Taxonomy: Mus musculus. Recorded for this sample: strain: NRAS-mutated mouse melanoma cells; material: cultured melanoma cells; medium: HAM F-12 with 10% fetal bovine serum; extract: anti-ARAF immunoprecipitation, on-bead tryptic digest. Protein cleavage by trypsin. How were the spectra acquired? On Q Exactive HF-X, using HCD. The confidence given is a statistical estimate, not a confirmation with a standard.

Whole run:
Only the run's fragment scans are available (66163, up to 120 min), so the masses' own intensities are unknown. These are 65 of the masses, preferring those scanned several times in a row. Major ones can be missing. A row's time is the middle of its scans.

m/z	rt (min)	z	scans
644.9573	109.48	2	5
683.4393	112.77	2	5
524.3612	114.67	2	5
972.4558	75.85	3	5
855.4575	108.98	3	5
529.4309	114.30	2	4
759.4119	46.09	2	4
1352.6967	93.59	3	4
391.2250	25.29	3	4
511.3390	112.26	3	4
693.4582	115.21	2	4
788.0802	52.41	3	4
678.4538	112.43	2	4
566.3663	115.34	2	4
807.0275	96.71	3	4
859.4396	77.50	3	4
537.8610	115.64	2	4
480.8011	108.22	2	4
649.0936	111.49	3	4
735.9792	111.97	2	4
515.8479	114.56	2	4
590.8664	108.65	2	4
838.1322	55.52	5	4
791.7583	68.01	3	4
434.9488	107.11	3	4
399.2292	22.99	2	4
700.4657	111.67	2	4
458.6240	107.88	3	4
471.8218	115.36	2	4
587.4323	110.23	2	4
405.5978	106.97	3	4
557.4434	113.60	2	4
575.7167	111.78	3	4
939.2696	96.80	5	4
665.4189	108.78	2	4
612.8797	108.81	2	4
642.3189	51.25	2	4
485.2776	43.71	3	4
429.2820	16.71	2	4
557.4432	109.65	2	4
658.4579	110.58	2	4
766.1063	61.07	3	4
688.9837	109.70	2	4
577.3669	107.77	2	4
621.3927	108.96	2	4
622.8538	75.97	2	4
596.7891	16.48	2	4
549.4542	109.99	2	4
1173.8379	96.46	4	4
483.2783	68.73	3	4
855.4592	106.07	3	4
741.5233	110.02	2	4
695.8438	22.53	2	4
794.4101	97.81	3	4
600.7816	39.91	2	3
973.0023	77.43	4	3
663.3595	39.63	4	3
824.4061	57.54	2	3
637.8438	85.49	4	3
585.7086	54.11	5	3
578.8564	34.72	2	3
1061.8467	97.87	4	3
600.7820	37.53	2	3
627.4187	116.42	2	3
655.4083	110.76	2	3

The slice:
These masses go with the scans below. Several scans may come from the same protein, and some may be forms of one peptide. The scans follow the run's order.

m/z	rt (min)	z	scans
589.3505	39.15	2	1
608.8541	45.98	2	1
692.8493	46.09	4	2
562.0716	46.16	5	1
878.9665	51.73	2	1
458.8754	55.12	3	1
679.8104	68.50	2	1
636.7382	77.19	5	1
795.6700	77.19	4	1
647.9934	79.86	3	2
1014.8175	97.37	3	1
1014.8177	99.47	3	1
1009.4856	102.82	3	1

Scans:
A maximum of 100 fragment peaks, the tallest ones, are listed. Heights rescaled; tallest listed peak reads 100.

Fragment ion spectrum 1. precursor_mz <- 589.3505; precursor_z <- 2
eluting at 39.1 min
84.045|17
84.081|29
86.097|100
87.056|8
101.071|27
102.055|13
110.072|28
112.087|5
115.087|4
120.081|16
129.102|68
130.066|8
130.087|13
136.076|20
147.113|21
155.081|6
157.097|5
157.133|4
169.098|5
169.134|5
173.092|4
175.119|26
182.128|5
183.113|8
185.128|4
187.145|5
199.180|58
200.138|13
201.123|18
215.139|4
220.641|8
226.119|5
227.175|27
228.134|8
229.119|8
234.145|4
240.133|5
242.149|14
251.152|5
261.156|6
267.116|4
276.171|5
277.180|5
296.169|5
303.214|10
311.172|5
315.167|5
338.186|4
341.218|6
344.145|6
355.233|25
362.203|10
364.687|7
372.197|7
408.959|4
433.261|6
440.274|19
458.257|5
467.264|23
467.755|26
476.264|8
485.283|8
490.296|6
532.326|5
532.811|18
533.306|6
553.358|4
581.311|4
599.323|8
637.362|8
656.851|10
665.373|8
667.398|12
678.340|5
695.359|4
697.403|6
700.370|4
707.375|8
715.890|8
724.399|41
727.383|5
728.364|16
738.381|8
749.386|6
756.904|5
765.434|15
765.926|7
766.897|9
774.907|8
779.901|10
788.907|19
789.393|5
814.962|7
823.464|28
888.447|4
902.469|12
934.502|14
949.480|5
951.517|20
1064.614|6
Annotated peaks:
- 84.05: imm(Q-NH3)
- 84.08: imm(K-NH3)
- 86.10: imm(L/I)
- 87.06: imm(N)
- 101.07: imm(Q)
- 120.08: imm(F)
- 129.10: y1-H2O
- 130.09: y1-NH3
- 147.11: y1
- 199.18: a2
- 227.18: b2
- 261.16: y2
- 315.17: int(QVS)
- 341.22: int(LQV)
- 355.23: b3
- 362.20: y3
- 467.26: y8-H2O^2
- 467.76: y8-NH3^2
- 476.26: y8^2
- 490.30: y4
- 532.81: y9^2
- 637.36: y5
- 707.38: y6-NH3
- 724.40: y6
- 823.46: y7
- 934.50: y8-NH3
- 951.52: y8
- 1064.61: y9
Call: ILQVSFKTNK (prob. 0.99)
Protein: ELAV-like protein 1 (Elavl1, P70372)

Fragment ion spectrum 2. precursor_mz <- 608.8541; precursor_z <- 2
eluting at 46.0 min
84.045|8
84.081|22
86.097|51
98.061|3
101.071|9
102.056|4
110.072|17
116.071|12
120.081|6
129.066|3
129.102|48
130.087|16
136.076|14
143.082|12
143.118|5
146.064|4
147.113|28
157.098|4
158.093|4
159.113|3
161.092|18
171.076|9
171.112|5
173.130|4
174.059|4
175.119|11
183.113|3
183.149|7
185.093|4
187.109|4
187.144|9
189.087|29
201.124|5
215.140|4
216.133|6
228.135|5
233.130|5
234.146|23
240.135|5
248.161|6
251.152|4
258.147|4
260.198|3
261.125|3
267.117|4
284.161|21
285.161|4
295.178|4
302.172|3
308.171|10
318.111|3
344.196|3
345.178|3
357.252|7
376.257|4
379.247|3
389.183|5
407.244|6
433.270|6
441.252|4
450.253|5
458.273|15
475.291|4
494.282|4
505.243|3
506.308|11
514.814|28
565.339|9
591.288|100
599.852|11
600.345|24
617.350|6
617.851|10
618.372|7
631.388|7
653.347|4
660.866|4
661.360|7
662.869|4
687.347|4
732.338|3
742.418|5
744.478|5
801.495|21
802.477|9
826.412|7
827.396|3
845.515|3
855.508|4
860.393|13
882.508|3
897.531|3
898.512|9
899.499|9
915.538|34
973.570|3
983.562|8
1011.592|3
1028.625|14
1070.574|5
Annotated peaks:
- 84.05: imm(Q-NH3)
- 84.08: imm(K-NH3)
- 86.10: imm(L/I)
- 101.07: imm(Q)
- 129.10: y1-H2O
- 130.09: y1-NH3
- 143.12: int(GL-CO)
- 147.11: y1
- 161.09: a2
- 171.08: b2-H2O
- 171.11: int(GL)
- 187.14: int(TL-CO)
- 189.09: b2
- 215.14: int(TL)
- 216.13: y2-H2O
- 228.14: int(LN)
- 234.15: y2
- 284.16: b3-H2O
- 302.17: b3
- 344.20: y3-H2O
- 345.18: y3-NH3
- 458.27: y8^2
- 475.29: y4
- 506.31: y9-NH3^2
- 514.81: y9^2
- 565.34: y10^2
- 599.85: parent-H2O^2
- 600.35: parent-NH3^2
- 631.39: y5
- 742.42: b7
- 744.48: y6
- 801.50: y7
- 855.51: b8
- 897.53: y8-H2O
- 898.51: y8-NH3
- 915.54: y8
- 983.56: b9
- 1011.59: y9-NH3
- 1028.63: y9
Call: STLNGLRLQSK (prob. 0.99)
Protein: ELAV-like protein 1 (Elavl1, P70372)

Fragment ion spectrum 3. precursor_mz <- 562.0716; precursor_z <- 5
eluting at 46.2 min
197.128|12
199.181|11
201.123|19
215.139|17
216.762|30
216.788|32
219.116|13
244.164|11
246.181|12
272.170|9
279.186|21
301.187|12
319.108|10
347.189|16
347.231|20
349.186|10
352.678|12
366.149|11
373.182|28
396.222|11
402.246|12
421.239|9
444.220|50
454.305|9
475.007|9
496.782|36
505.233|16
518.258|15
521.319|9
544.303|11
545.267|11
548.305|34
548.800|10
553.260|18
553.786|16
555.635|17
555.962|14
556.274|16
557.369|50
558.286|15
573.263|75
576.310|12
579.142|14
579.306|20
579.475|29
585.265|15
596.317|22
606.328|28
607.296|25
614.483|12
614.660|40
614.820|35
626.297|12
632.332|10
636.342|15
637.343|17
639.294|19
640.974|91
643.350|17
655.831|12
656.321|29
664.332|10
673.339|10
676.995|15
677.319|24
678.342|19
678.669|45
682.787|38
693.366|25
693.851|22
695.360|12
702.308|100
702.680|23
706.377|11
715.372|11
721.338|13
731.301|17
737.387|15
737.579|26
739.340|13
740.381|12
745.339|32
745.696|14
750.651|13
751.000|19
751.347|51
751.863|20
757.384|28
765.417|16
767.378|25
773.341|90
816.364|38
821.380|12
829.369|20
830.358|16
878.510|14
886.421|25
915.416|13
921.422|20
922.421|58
Annotated peaks:
- 246.18: y2
- 279.19: y5^2
- 347.23: y3
- 373.18: b3
- 444.22: b4
- 545.27: a5
- 553.26: b15^3
- 557.37: y5
- 573.26: b5
- 607.30: y17^3
- 640.97: y18^3
- 678.67: y19^3
- 702.31: b6
- 750.65: b21^3
- 773.34: b7
- 886.42: b8
Call: RSEAEEAITSFNGHKPPGSSEPITVK and a calcium ion in place of two protons (+37.947 Da), position not fixed by the fragments (prob. 0.40)
Protein: ELAV-like protein 1 (Elavl1, P70372), if the peptide is right

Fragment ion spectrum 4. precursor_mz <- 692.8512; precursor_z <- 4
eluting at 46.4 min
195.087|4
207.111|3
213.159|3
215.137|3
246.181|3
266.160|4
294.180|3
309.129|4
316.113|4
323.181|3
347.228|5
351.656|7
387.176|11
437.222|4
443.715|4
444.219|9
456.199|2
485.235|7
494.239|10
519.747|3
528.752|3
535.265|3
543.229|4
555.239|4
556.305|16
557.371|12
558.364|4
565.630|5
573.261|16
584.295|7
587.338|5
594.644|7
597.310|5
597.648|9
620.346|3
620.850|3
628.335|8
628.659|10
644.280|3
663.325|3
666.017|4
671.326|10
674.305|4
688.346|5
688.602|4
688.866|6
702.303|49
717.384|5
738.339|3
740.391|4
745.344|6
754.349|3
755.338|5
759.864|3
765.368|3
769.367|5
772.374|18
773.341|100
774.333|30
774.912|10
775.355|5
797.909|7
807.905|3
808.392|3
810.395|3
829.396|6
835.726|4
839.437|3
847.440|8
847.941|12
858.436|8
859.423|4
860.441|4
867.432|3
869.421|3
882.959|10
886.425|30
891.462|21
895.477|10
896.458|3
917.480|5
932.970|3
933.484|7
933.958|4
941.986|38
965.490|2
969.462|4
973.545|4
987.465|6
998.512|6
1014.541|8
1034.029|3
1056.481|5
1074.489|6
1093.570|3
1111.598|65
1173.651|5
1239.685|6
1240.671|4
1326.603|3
Annotated peaks:
- 195.09: int(GH)
- 215.14: int(IT)
- 246.18: y2
- 266.16: int(HK)
- 309.13: int(NGH)
- 323.18: int(GHK)
- 347.23: y3
- 351.66: b6^2
- 387.18: b7^2
- 437.22: int(NGHK)
- 443.72: b8^2
- 444.22: b4
- 456.20: int(FNGH)
- 485.24: b9-H2O^2
- 494.24: b9^2
- 528.75: b10-H2O^2
- 555.24: int(PPGSSE)
- 556.31: y11^2
- 557.37: y5
- 565.63: y16^3
- 573.26: b5
- 594.64: y17^3
- 620.35: y12^2
- 620.85: y12^2 13C
- 628.34: y18^3
- 666.02: y19^3
- 674.31: a6
- 688.35: parent-H2O^4
- 688.60: parent-NH3^4
- 702.30: b6
- 717.38: y14^2
- 745.34: a7
- 755.34: b7-H2O
- 773.34: b7
- 829.40: b15^2
- 839.44: y16-NH3^2
- 847.94: y16^2
- 869.42: b16-NH3^2
- 882.96: y17-NH3^2
- 886.43: b8
- 891.46: y17^2
- 917.48: y9
- 932.97: y18-H2O^2
- 933.48: y18-NH3^2
- 941.99: y18^2
- 969.46: b9-H2O
- 987.47: b9
- 998.51: y19^2
- 1014.54: y10
- 1034.03: y20^2
- 1056.48: b10-H2O
- 1074.49: b10
- 1093.57: y11-H2O
- 1111.60: y11
- 1239.69: y12
Call: RSEAEEAITSFNGHKPPGSSEPITVK (prob. 0.99)
Protein: ELAV-like protein 1 (Elavl1, P70372)

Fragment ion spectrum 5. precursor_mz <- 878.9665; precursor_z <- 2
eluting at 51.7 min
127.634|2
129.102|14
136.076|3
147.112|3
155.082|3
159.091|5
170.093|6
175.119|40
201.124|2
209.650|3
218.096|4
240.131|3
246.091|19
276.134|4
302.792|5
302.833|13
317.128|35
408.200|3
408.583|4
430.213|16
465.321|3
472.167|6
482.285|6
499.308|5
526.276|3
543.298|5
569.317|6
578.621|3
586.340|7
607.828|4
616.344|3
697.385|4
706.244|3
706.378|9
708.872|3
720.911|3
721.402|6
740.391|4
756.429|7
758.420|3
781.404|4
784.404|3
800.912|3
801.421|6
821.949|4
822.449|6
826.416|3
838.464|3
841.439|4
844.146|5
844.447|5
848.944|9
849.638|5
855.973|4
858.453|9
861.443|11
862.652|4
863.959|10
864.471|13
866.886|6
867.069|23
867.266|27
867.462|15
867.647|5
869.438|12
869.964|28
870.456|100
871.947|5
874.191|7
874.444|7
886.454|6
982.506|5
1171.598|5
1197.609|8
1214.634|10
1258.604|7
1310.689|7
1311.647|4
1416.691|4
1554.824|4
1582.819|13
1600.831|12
Annotated peaks:
- 136.08: imm(Y)
- 175.12: y1
- 201.12: int(LS)
- 218.10: a2
- 246.09: b2
- 317.13: b3
- 430.21: b4
- 482.29: y4-NH3
- 499.31: y4
- 526.28: b5-NH3
- 543.30: b5
- 569.32: y5-NH3
- 586.34: y5
- 607.83: y10^2
- 706.38: y6-NH3
- 720.91: y12^2
- 756.43: y13^2
- 821.95: y14^2
- 822.45: y14^2 13C
- 869.44: y7-NH3
- 869.96: parent-H2O^2
- 870.46: parent-NH3^2
- 886.45: y7
- 982.51: y8-NH3
- 1171.60: b10
- 1197.61: y10-NH3
- 1214.63: y10
- 1258.60: b11
- 1310.69: y11-NH3
- 1554.82: a14
- 1582.82: b14
Call: NMALLSQLYHSPARR (prob. 0.99)
Protein: ELAV-like protein 1 (Elavl1, P70372)

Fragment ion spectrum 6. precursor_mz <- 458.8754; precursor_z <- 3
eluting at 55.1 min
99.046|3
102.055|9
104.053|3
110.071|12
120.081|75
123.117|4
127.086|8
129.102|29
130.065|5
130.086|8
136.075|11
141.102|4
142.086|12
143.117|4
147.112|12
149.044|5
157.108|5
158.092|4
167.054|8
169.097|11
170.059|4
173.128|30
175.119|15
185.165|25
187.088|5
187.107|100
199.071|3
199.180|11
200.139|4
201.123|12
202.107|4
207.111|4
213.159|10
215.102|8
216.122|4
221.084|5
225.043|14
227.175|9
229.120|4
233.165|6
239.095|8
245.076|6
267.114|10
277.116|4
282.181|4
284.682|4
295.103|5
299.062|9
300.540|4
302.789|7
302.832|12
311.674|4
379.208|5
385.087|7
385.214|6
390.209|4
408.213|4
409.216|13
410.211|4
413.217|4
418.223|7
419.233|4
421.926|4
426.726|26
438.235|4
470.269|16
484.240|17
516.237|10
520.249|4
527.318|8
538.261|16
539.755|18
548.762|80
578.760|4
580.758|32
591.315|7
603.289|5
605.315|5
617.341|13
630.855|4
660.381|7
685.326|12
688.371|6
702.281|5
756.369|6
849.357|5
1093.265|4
Annotated peaks:
- 102.06: imm(E)
- 104.05: imm(M)
- 120.08: imm(F)
- 157.11: y1-H2O
- 158.09: y1-NH3
- 175.12: y1
- 187.11: a2
- 215.10: b2
- 311.67: y5^2
- 379.21: y3
- 484.24: y8-CH4SO^2
- 516.24: y8^2
- 548.76: y9-CH4SO^2
- 580.76: y9^2
- 605.32: y5-NH3
Call: DVEDM[Oxidation]FSRFGR (prob. 0.99)
Protein: ELAV-like protein 1 (Elavl1, P70372)

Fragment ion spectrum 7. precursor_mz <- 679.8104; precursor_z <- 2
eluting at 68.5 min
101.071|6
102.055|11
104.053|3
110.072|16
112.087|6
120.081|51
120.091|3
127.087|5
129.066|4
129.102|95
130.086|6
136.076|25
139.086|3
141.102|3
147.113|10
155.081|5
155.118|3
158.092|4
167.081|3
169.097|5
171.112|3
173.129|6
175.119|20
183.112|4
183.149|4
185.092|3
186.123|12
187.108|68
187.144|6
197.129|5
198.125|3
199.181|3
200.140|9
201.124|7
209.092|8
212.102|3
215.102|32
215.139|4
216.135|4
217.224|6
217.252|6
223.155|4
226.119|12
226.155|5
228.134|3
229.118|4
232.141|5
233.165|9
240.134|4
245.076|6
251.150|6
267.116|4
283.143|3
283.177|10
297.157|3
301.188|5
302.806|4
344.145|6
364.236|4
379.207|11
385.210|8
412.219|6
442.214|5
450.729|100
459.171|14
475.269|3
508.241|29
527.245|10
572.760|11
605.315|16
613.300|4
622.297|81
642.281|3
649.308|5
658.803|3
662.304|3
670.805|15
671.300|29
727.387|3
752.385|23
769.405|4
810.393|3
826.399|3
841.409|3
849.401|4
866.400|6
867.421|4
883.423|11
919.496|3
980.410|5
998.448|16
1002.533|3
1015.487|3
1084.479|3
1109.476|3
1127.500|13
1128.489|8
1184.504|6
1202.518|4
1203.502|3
Compared with scan 6, this peptide measures about 16.00 Da lighter. The peaks in common include scan 6's b2, y1 and y3. Shifted by that mass, divided by the ion's charge: scan 6's y8^2 to 508.24, y9^2 to 572.76.
Annotated peaks:
- 102.06: imm(E)
- 104.05: imm(M)
- 112.09: imm(R-NH3)
- 120.08: imm(F)
- 158.09: y1-NH3
- 175.12: y1
- 187.11: a2
- 201.12: int(VE-CO)
- 215.10: b2
- 229.12: int(VE)
- 232.14: y2
- 245.08: int(ED)
- 344.15: b3
- 379.21: y3
- 385.21: y6^2
- 442.21: y7-NH3^2
- 450.73: y7^2
- 459.17: b4
- 508.24: y8^2
- 572.76: y9^2
- 605.32: y5-NH3
- 613.30: y10-H2O^2
- 622.30: y10^2
- 670.81: parent-H2O^2
- 671.30: parent-NH3^2
- 752.39: y6-NH3
- 769.41: y6
- 883.42: y7-NH3
- 980.41: b8
- 998.45: y8-NH3
- 1015.49: y8
- 1109.48: b9-H2O
- 1127.50: b9
- 1184.50: b10
Call: DVEDMFSRFGR (prob. 0.99)
Protein: ELAV-like protein 1 (Elavl1, P70372)

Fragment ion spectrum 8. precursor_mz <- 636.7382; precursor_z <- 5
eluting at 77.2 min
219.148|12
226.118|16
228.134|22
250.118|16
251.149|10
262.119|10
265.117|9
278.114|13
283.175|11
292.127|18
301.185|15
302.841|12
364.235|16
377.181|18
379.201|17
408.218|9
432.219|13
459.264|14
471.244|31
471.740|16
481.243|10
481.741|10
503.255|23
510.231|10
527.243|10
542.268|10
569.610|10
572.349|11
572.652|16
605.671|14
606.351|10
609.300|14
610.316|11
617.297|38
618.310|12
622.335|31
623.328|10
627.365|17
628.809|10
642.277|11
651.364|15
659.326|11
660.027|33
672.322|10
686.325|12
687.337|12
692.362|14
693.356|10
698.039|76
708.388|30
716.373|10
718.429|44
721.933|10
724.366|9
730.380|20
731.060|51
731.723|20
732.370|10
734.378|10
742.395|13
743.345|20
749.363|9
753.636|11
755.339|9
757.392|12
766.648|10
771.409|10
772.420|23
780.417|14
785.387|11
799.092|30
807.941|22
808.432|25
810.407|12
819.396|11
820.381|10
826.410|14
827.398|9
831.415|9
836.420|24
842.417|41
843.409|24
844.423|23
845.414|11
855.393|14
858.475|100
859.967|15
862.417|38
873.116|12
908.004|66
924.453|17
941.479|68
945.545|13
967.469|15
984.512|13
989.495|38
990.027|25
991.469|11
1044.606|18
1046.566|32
Annotated peaks:
- 228.13: b3
- 278.11: int(GYG)
- 283.18: int(TAK-H2O)
- 301.19: int(TAK)
- 377.18: int(VNY)
- 459.26: y4
- 572.35: y5
- 572.65: y16^3
- 605.67: y17^3
- 606.35: y11-H2O^2
- 622.34: b7
- 660.03: y18^3
- 698.04: y19^3
- 708.39: y13^2
- 724.37: b14-NH3^2
- 731.06: y20^3
- 757.39: a8
- 772.42: y14^2
- 785.39: b8
- 799.09: y22^3
- 807.94: y15^2
- 810.41: b16-NH3^2
- 836.42: b24^3
- 842.42: b9
- 858.48: y16^2
- 908.00: y17^2
- 967.47: b19-NH3^2
- 989.50: b10
- 1046.57: y19^2
Call: VAGHSLGYGFVNYVTAKDAERAISTLNGLR (prob. 0.99)
Protein: ELAV-like protein 1 (Elavl1, P70372)

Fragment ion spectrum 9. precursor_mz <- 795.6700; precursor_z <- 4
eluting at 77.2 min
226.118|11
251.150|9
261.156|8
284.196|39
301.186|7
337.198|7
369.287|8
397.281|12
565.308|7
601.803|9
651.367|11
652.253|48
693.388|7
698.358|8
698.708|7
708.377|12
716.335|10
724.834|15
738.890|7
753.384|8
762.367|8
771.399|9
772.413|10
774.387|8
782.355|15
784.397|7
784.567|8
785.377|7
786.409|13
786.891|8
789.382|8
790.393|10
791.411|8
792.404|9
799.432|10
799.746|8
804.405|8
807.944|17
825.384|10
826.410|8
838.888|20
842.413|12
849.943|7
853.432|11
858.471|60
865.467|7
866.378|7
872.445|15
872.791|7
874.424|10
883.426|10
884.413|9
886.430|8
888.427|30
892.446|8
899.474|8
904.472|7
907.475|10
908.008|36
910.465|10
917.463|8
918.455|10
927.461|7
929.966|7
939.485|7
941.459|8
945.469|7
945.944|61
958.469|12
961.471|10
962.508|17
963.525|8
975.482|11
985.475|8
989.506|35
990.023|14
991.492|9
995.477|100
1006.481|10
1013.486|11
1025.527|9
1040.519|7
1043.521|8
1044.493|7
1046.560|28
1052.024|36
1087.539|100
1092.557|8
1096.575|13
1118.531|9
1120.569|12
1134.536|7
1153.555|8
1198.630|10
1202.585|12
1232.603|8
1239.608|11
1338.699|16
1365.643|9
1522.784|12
The same neutral mass as scan 8, at another charge and at about the same time. Shared peaks include scan 8's b9, y13^2, y15^2, y16^2, y17^2 and y19^2.
Annotated peaks:
- 337.20: y6^2
- 565.31: b6
- 601.80: b12^2
- 708.38: y13^2
- 738.89: y27^4
- 774.39: b15-H2O^2
- 791.41: parent-NH3^4
- 799.43: y15-NH3^2
- 807.94: y15^2
- 842.41: b9
- 858.47: y16^2
- 872.45: y24^3
- 908.01: y17^2
- 1040.52: b20^2
- 1046.56: y19^2
- 1202.59: b12
- 1365.64: b13
Call: VAGHSLGYGFVNYVTAKDAERAISTLNGLR (prob. 0.90)
Protein: ELAV-like protein 1 (Elavl1, P70372)

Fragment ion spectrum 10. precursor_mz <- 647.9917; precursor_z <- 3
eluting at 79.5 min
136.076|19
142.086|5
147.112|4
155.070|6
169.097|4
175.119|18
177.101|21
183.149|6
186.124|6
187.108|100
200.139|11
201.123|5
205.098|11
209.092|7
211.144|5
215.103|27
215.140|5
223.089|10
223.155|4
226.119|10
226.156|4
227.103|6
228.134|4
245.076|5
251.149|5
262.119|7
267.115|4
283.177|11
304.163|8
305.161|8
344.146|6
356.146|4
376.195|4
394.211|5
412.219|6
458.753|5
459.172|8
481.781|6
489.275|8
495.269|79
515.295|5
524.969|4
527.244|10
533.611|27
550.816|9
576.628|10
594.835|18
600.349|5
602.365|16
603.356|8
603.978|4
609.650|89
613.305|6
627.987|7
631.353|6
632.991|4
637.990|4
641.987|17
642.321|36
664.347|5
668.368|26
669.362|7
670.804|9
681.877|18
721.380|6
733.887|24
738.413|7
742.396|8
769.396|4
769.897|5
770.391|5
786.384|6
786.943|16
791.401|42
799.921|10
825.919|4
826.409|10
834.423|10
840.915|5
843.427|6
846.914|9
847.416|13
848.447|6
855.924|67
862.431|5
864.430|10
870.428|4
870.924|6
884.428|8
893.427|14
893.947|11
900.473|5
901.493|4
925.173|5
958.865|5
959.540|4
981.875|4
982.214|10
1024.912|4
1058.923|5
Compared with scan 7, this peptide measures about 583.35 Da heavier. The peaks in common include that scan's b2, b3, b4 and y1. Moved by the same mass, divided by the ion's charge: scan 7's y7^2 to 742.40 (y12^2 here), y8^2 to 799.92 (y13^2 here), y9^2 to 864.43 (y14^2 here).
Annotated peaks:
- 175.12: y1
- 177.10: int(FG-CO)
- 187.11: a2
- 200.14: int(IN-CO)
- 205.10: int(FG)
- 215.10: b2
- 228.13: int(IN)
- 245.08: int(ED)
- 344.15: b3
- 376.20: y3
- 459.17: b4
- 481.78: y8^2
- 489.28: y4
- 533.61: y13^3
- 550.82: y9-H2O^2
- 576.63: y14^3
- 594.84: y10-NH3^2
- 602.37: y5
- 603.36: y10^2
- 609.65: y15^3
- 641.99: parent-H2O^3
- 642.32: parent-NH3^3
- 668.37: y11-NH3^2
- 670.80: b11^2
- 733.89: y12-NH3^2
- 742.40: y12^2
- 791.40: y13-NH3^2
- 799.92: y13^2
- 840.92: b14^2
- 855.92: y14-NH3^2
- 864.43: y14^2
- 884.43: b15^2
Call: DVEDMFSRFGRIINSR (prob. 0.99)
Protein: ELAV-like protein 1 (Elavl1, P70372)

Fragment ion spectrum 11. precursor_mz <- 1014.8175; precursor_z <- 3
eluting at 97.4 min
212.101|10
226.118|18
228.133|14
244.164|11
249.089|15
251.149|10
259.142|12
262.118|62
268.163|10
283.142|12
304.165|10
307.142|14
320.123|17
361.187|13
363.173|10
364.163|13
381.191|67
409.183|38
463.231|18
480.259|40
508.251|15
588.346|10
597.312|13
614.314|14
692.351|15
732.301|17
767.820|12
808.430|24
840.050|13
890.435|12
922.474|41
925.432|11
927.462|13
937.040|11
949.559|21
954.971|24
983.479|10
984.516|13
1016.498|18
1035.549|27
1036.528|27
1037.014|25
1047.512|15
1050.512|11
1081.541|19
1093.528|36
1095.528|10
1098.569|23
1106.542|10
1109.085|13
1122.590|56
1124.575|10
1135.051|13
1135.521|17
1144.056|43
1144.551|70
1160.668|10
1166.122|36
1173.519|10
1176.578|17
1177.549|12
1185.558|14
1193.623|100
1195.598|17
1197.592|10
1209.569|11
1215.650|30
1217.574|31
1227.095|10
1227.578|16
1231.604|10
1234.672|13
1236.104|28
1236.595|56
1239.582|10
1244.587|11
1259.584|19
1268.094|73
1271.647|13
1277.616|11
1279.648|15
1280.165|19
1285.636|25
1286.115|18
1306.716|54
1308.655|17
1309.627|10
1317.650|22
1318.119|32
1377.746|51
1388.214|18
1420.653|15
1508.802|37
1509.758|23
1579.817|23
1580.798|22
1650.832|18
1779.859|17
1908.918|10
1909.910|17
Annotated peaks:
- 228.13: int(LN)
- 249.09: int(TM[Oxidation])
- 262.12: b3
- 304.17: int(GFV)
- 381.19: a4
- 409.18: b4
- 480.26: a5
- 508.25: b5
- 588.35: y5
- 597.31: y11^2
- 808.43: y7
- 922.47: y8
- 954.97: y18^2
- 1035.55: y9
- 1036.53: y19^2
- 1093.53: y20^2
- 1122.59: y10
- 1135.05: y21-H2O^2
- 1135.52: y21-NH3^2
- 1144.06: y21^2
- 1144.55: y21^2 13C
- 1176.58: y11-NH3
- 1193.62: y11
- 1217.57: y22^2
- 1259.58: y23-NH3^2
- 1268.09: y23^2
- 1285.64: y24-CH4SO^2
- 1306.72: y12
- 1317.65: y24^2
- 1377.75: y13
- 1508.80: y14
- 1579.82: y15
- 1650.83: y16
- 1908.92: y18
- 1909.91: y18 13C
Call: GFGFVTM[Oxidation]TNYEEAAMAIASLNGYRLGDK (prob. 0.99)
Protein: ELAV-like protein 1 (Elavl1, P70372)

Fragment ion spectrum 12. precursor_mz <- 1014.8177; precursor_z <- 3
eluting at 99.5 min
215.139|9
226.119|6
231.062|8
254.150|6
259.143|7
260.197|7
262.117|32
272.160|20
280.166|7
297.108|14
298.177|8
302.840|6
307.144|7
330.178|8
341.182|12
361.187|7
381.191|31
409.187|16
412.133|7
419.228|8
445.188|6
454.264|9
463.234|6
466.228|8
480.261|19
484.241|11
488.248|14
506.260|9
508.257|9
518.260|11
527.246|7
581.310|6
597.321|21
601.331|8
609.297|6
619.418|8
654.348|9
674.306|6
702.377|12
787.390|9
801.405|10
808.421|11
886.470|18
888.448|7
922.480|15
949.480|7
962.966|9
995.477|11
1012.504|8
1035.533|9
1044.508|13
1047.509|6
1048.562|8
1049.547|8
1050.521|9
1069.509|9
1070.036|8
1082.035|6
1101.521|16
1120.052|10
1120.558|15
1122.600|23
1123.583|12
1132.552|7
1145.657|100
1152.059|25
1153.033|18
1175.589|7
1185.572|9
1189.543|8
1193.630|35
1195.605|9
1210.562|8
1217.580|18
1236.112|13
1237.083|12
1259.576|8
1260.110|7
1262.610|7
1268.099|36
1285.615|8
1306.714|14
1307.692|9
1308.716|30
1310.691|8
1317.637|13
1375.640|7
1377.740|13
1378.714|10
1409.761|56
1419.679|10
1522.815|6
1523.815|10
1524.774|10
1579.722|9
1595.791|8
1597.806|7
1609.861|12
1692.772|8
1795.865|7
The same precursor as scan 11, but 2 min later. A modification may sit on another residue here, which would move the fragments between the two sites. Recurring here: that scan's y10, y11, y11^2, y12, y13, y22^2, y23^2 and y24^2.
Annotated peaks:
- 262.12: b3
- 381.19: a4
- 409.19: b4
- 480.26: a5
- 508.26: b5
- 581.31: a6
- 597.32: y11^2
- 609.30: b6
- 808.42: y7
- 922.48: y8
- 962.97: y18^2
- 1012.50: y19-CH4SO^2
- 1044.51: y19^2
- 1101.52: y20^2
- 1120.05: y21-CH4SO^2
- 1120.56: y21-CH4SO^2 13C
- 1122.60: y10
- 1152.06: y21^2
- 1185.57: y22-CH4SO^2
- 1193.63: y11
- 1217.58: y22^2
- 1259.58: y23-NH3^2
- 1268.10: y23^2
- 1306.71: y12
- 1317.64: y24^2
- 1377.74: y13
- 1419.68: y26^2
- 1524.77: y14
- 1595.79: y15
Call: GFGFVTMTNYEEAAM[Oxidation]AIASLNGYRLGDK (prob. 0.99)
Protein: ELAV-like protein 1 (Elavl1, P70372)
Probably co-isolated: SAIFSITYPSQDVFLVIK (2+, m/z 1014.55): y2 260.20, b3 272.16, b4 419.23, b5 506.26, y5 619.42, y10 1145.66, b11 1195.61, y11 1308.72, y12 1409.76

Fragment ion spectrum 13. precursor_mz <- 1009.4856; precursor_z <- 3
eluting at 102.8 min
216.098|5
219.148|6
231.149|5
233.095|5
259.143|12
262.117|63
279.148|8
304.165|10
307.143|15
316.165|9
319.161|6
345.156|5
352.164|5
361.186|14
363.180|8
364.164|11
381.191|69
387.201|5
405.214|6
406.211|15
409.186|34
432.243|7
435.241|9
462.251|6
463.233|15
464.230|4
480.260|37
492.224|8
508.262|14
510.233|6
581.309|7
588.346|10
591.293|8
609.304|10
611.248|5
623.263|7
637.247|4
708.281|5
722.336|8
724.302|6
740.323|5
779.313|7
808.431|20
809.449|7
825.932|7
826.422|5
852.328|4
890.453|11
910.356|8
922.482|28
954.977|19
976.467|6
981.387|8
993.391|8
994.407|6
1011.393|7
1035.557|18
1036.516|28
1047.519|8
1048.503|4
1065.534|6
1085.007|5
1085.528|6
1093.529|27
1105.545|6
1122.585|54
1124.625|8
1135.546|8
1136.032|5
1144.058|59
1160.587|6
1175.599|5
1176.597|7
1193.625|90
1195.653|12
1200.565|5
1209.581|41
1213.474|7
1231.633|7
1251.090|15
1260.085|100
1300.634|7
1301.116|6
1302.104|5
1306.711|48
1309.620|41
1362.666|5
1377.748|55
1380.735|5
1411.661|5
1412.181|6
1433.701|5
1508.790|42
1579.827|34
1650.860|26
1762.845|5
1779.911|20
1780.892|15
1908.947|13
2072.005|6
Compared with scan 11, this peptide measures about 16.00 Da lighter. The peaks in common include that scan's y14, y15, y16, y18, y18^2, y19^2, y20^2 and y21^2. Shifted by that mass, divided by the ion's charge: scan 11's y22^2 to 1209.58, y23^2 to 1260.09.
Annotated peaks:
- 216.10: int(TN)
- 233.10: int(TM)
- 262.12: b3
- 304.17: int(GFV)
- 319.16: y3
- 345.16: int(AAMA)
- 352.16: int(FGF)
- 381.19: a4
- 405.21: int(GFVT)
- 409.19: b4
- 432.24: y4
- 480.26: a5
- 508.26: b5
- 581.31: a6
- 588.35: y5
- 591.29: b6-H2O
- 609.30: b6
- 722.34: b7-H2O
- 808.43: y7
- 825.93: y16^2
- 890.45: y17^2
- 922.48: y8
- 954.98: y18^2
- 1035.56: y9
- 1036.52: y19^2
- 1085.01: y20-NH3^2
- 1093.53: y20^2
- 1122.59: y10
- 1135.55: y21-NH3^2
- 1144.06: y21^2
- 1176.60: y11-NH3
- 1193.63: y11
- 1200.57: y22-H2O^2
- 1209.58: y22^2
- 1251.09: y23-H2O^2
- 1260.09: y23^2
- 1300.63: y24-H2O^2
- 1301.12: y24-NH3^2
- 1306.71: y12
- 1309.62: y24^2
- 1377.75: y13
- 1411.66: y26^2
- 1508.79: y14
- 1579.83: y15
- 1650.86: y16
- 1779.91: y17
- 1908.95: y18
- 2072.01: y19
Call: GFGFVTMTNYEEAAMAIASLNGYRLGDK (prob. 0.99)
Protein: ELAV-like protein 1 (Elavl1, P70372)

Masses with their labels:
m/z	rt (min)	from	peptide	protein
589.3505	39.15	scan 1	ILQVSFKTNK	Elavl1
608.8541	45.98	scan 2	STLNGLRLQSK	Elavl1
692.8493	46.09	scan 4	RSEAEEAITSFNGHKPPGSSEPITVK	Elavl1
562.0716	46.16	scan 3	RSEAEEAITSFNGHKPPGSSEPITVK with a calcium ion in place of two protons (+37.947 Da) (unlocalised) (only a guess)	Elavl1, if the peptide is right
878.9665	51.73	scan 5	NMALLSQLYHSPARR	Elavl1
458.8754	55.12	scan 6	DVEDM[Oxidation]FSRFGR	Elavl1
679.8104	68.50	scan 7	DVEDMFSRFGR	Elavl1
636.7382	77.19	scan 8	VAGHSLGYGFVNYVTAKDAERAISTLNGLR	Elavl1
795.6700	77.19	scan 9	VAGHSLGYGFVNYVTAKDAERAISTLNGLR	Elavl1
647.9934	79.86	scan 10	DVEDMFSRFGRIINSR	Elavl1
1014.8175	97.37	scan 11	GFGFVTM[Oxidation]TNYEEAAMAIASLNGYRLGDK	Elavl1
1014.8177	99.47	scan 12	GFGFVTMTNYEEAAM[Oxidation]AIASLNGYRLGDK	Elavl1
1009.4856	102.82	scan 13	GFGFVTMTNYEEAAMAIASLNGYRLGDK	Elavl1

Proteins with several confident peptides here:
- Scans 1, 2, 4, 5, 6, 7, 8, 9, 10, 11, 12 and 13: 8 peptides of ELAV-like protein 1 (Elavl1, P70372). These scans cover residues 56-89, 121-136, 157-182, 192-206 and 286-323 of its 326 residues. Scan 3 may belong here too.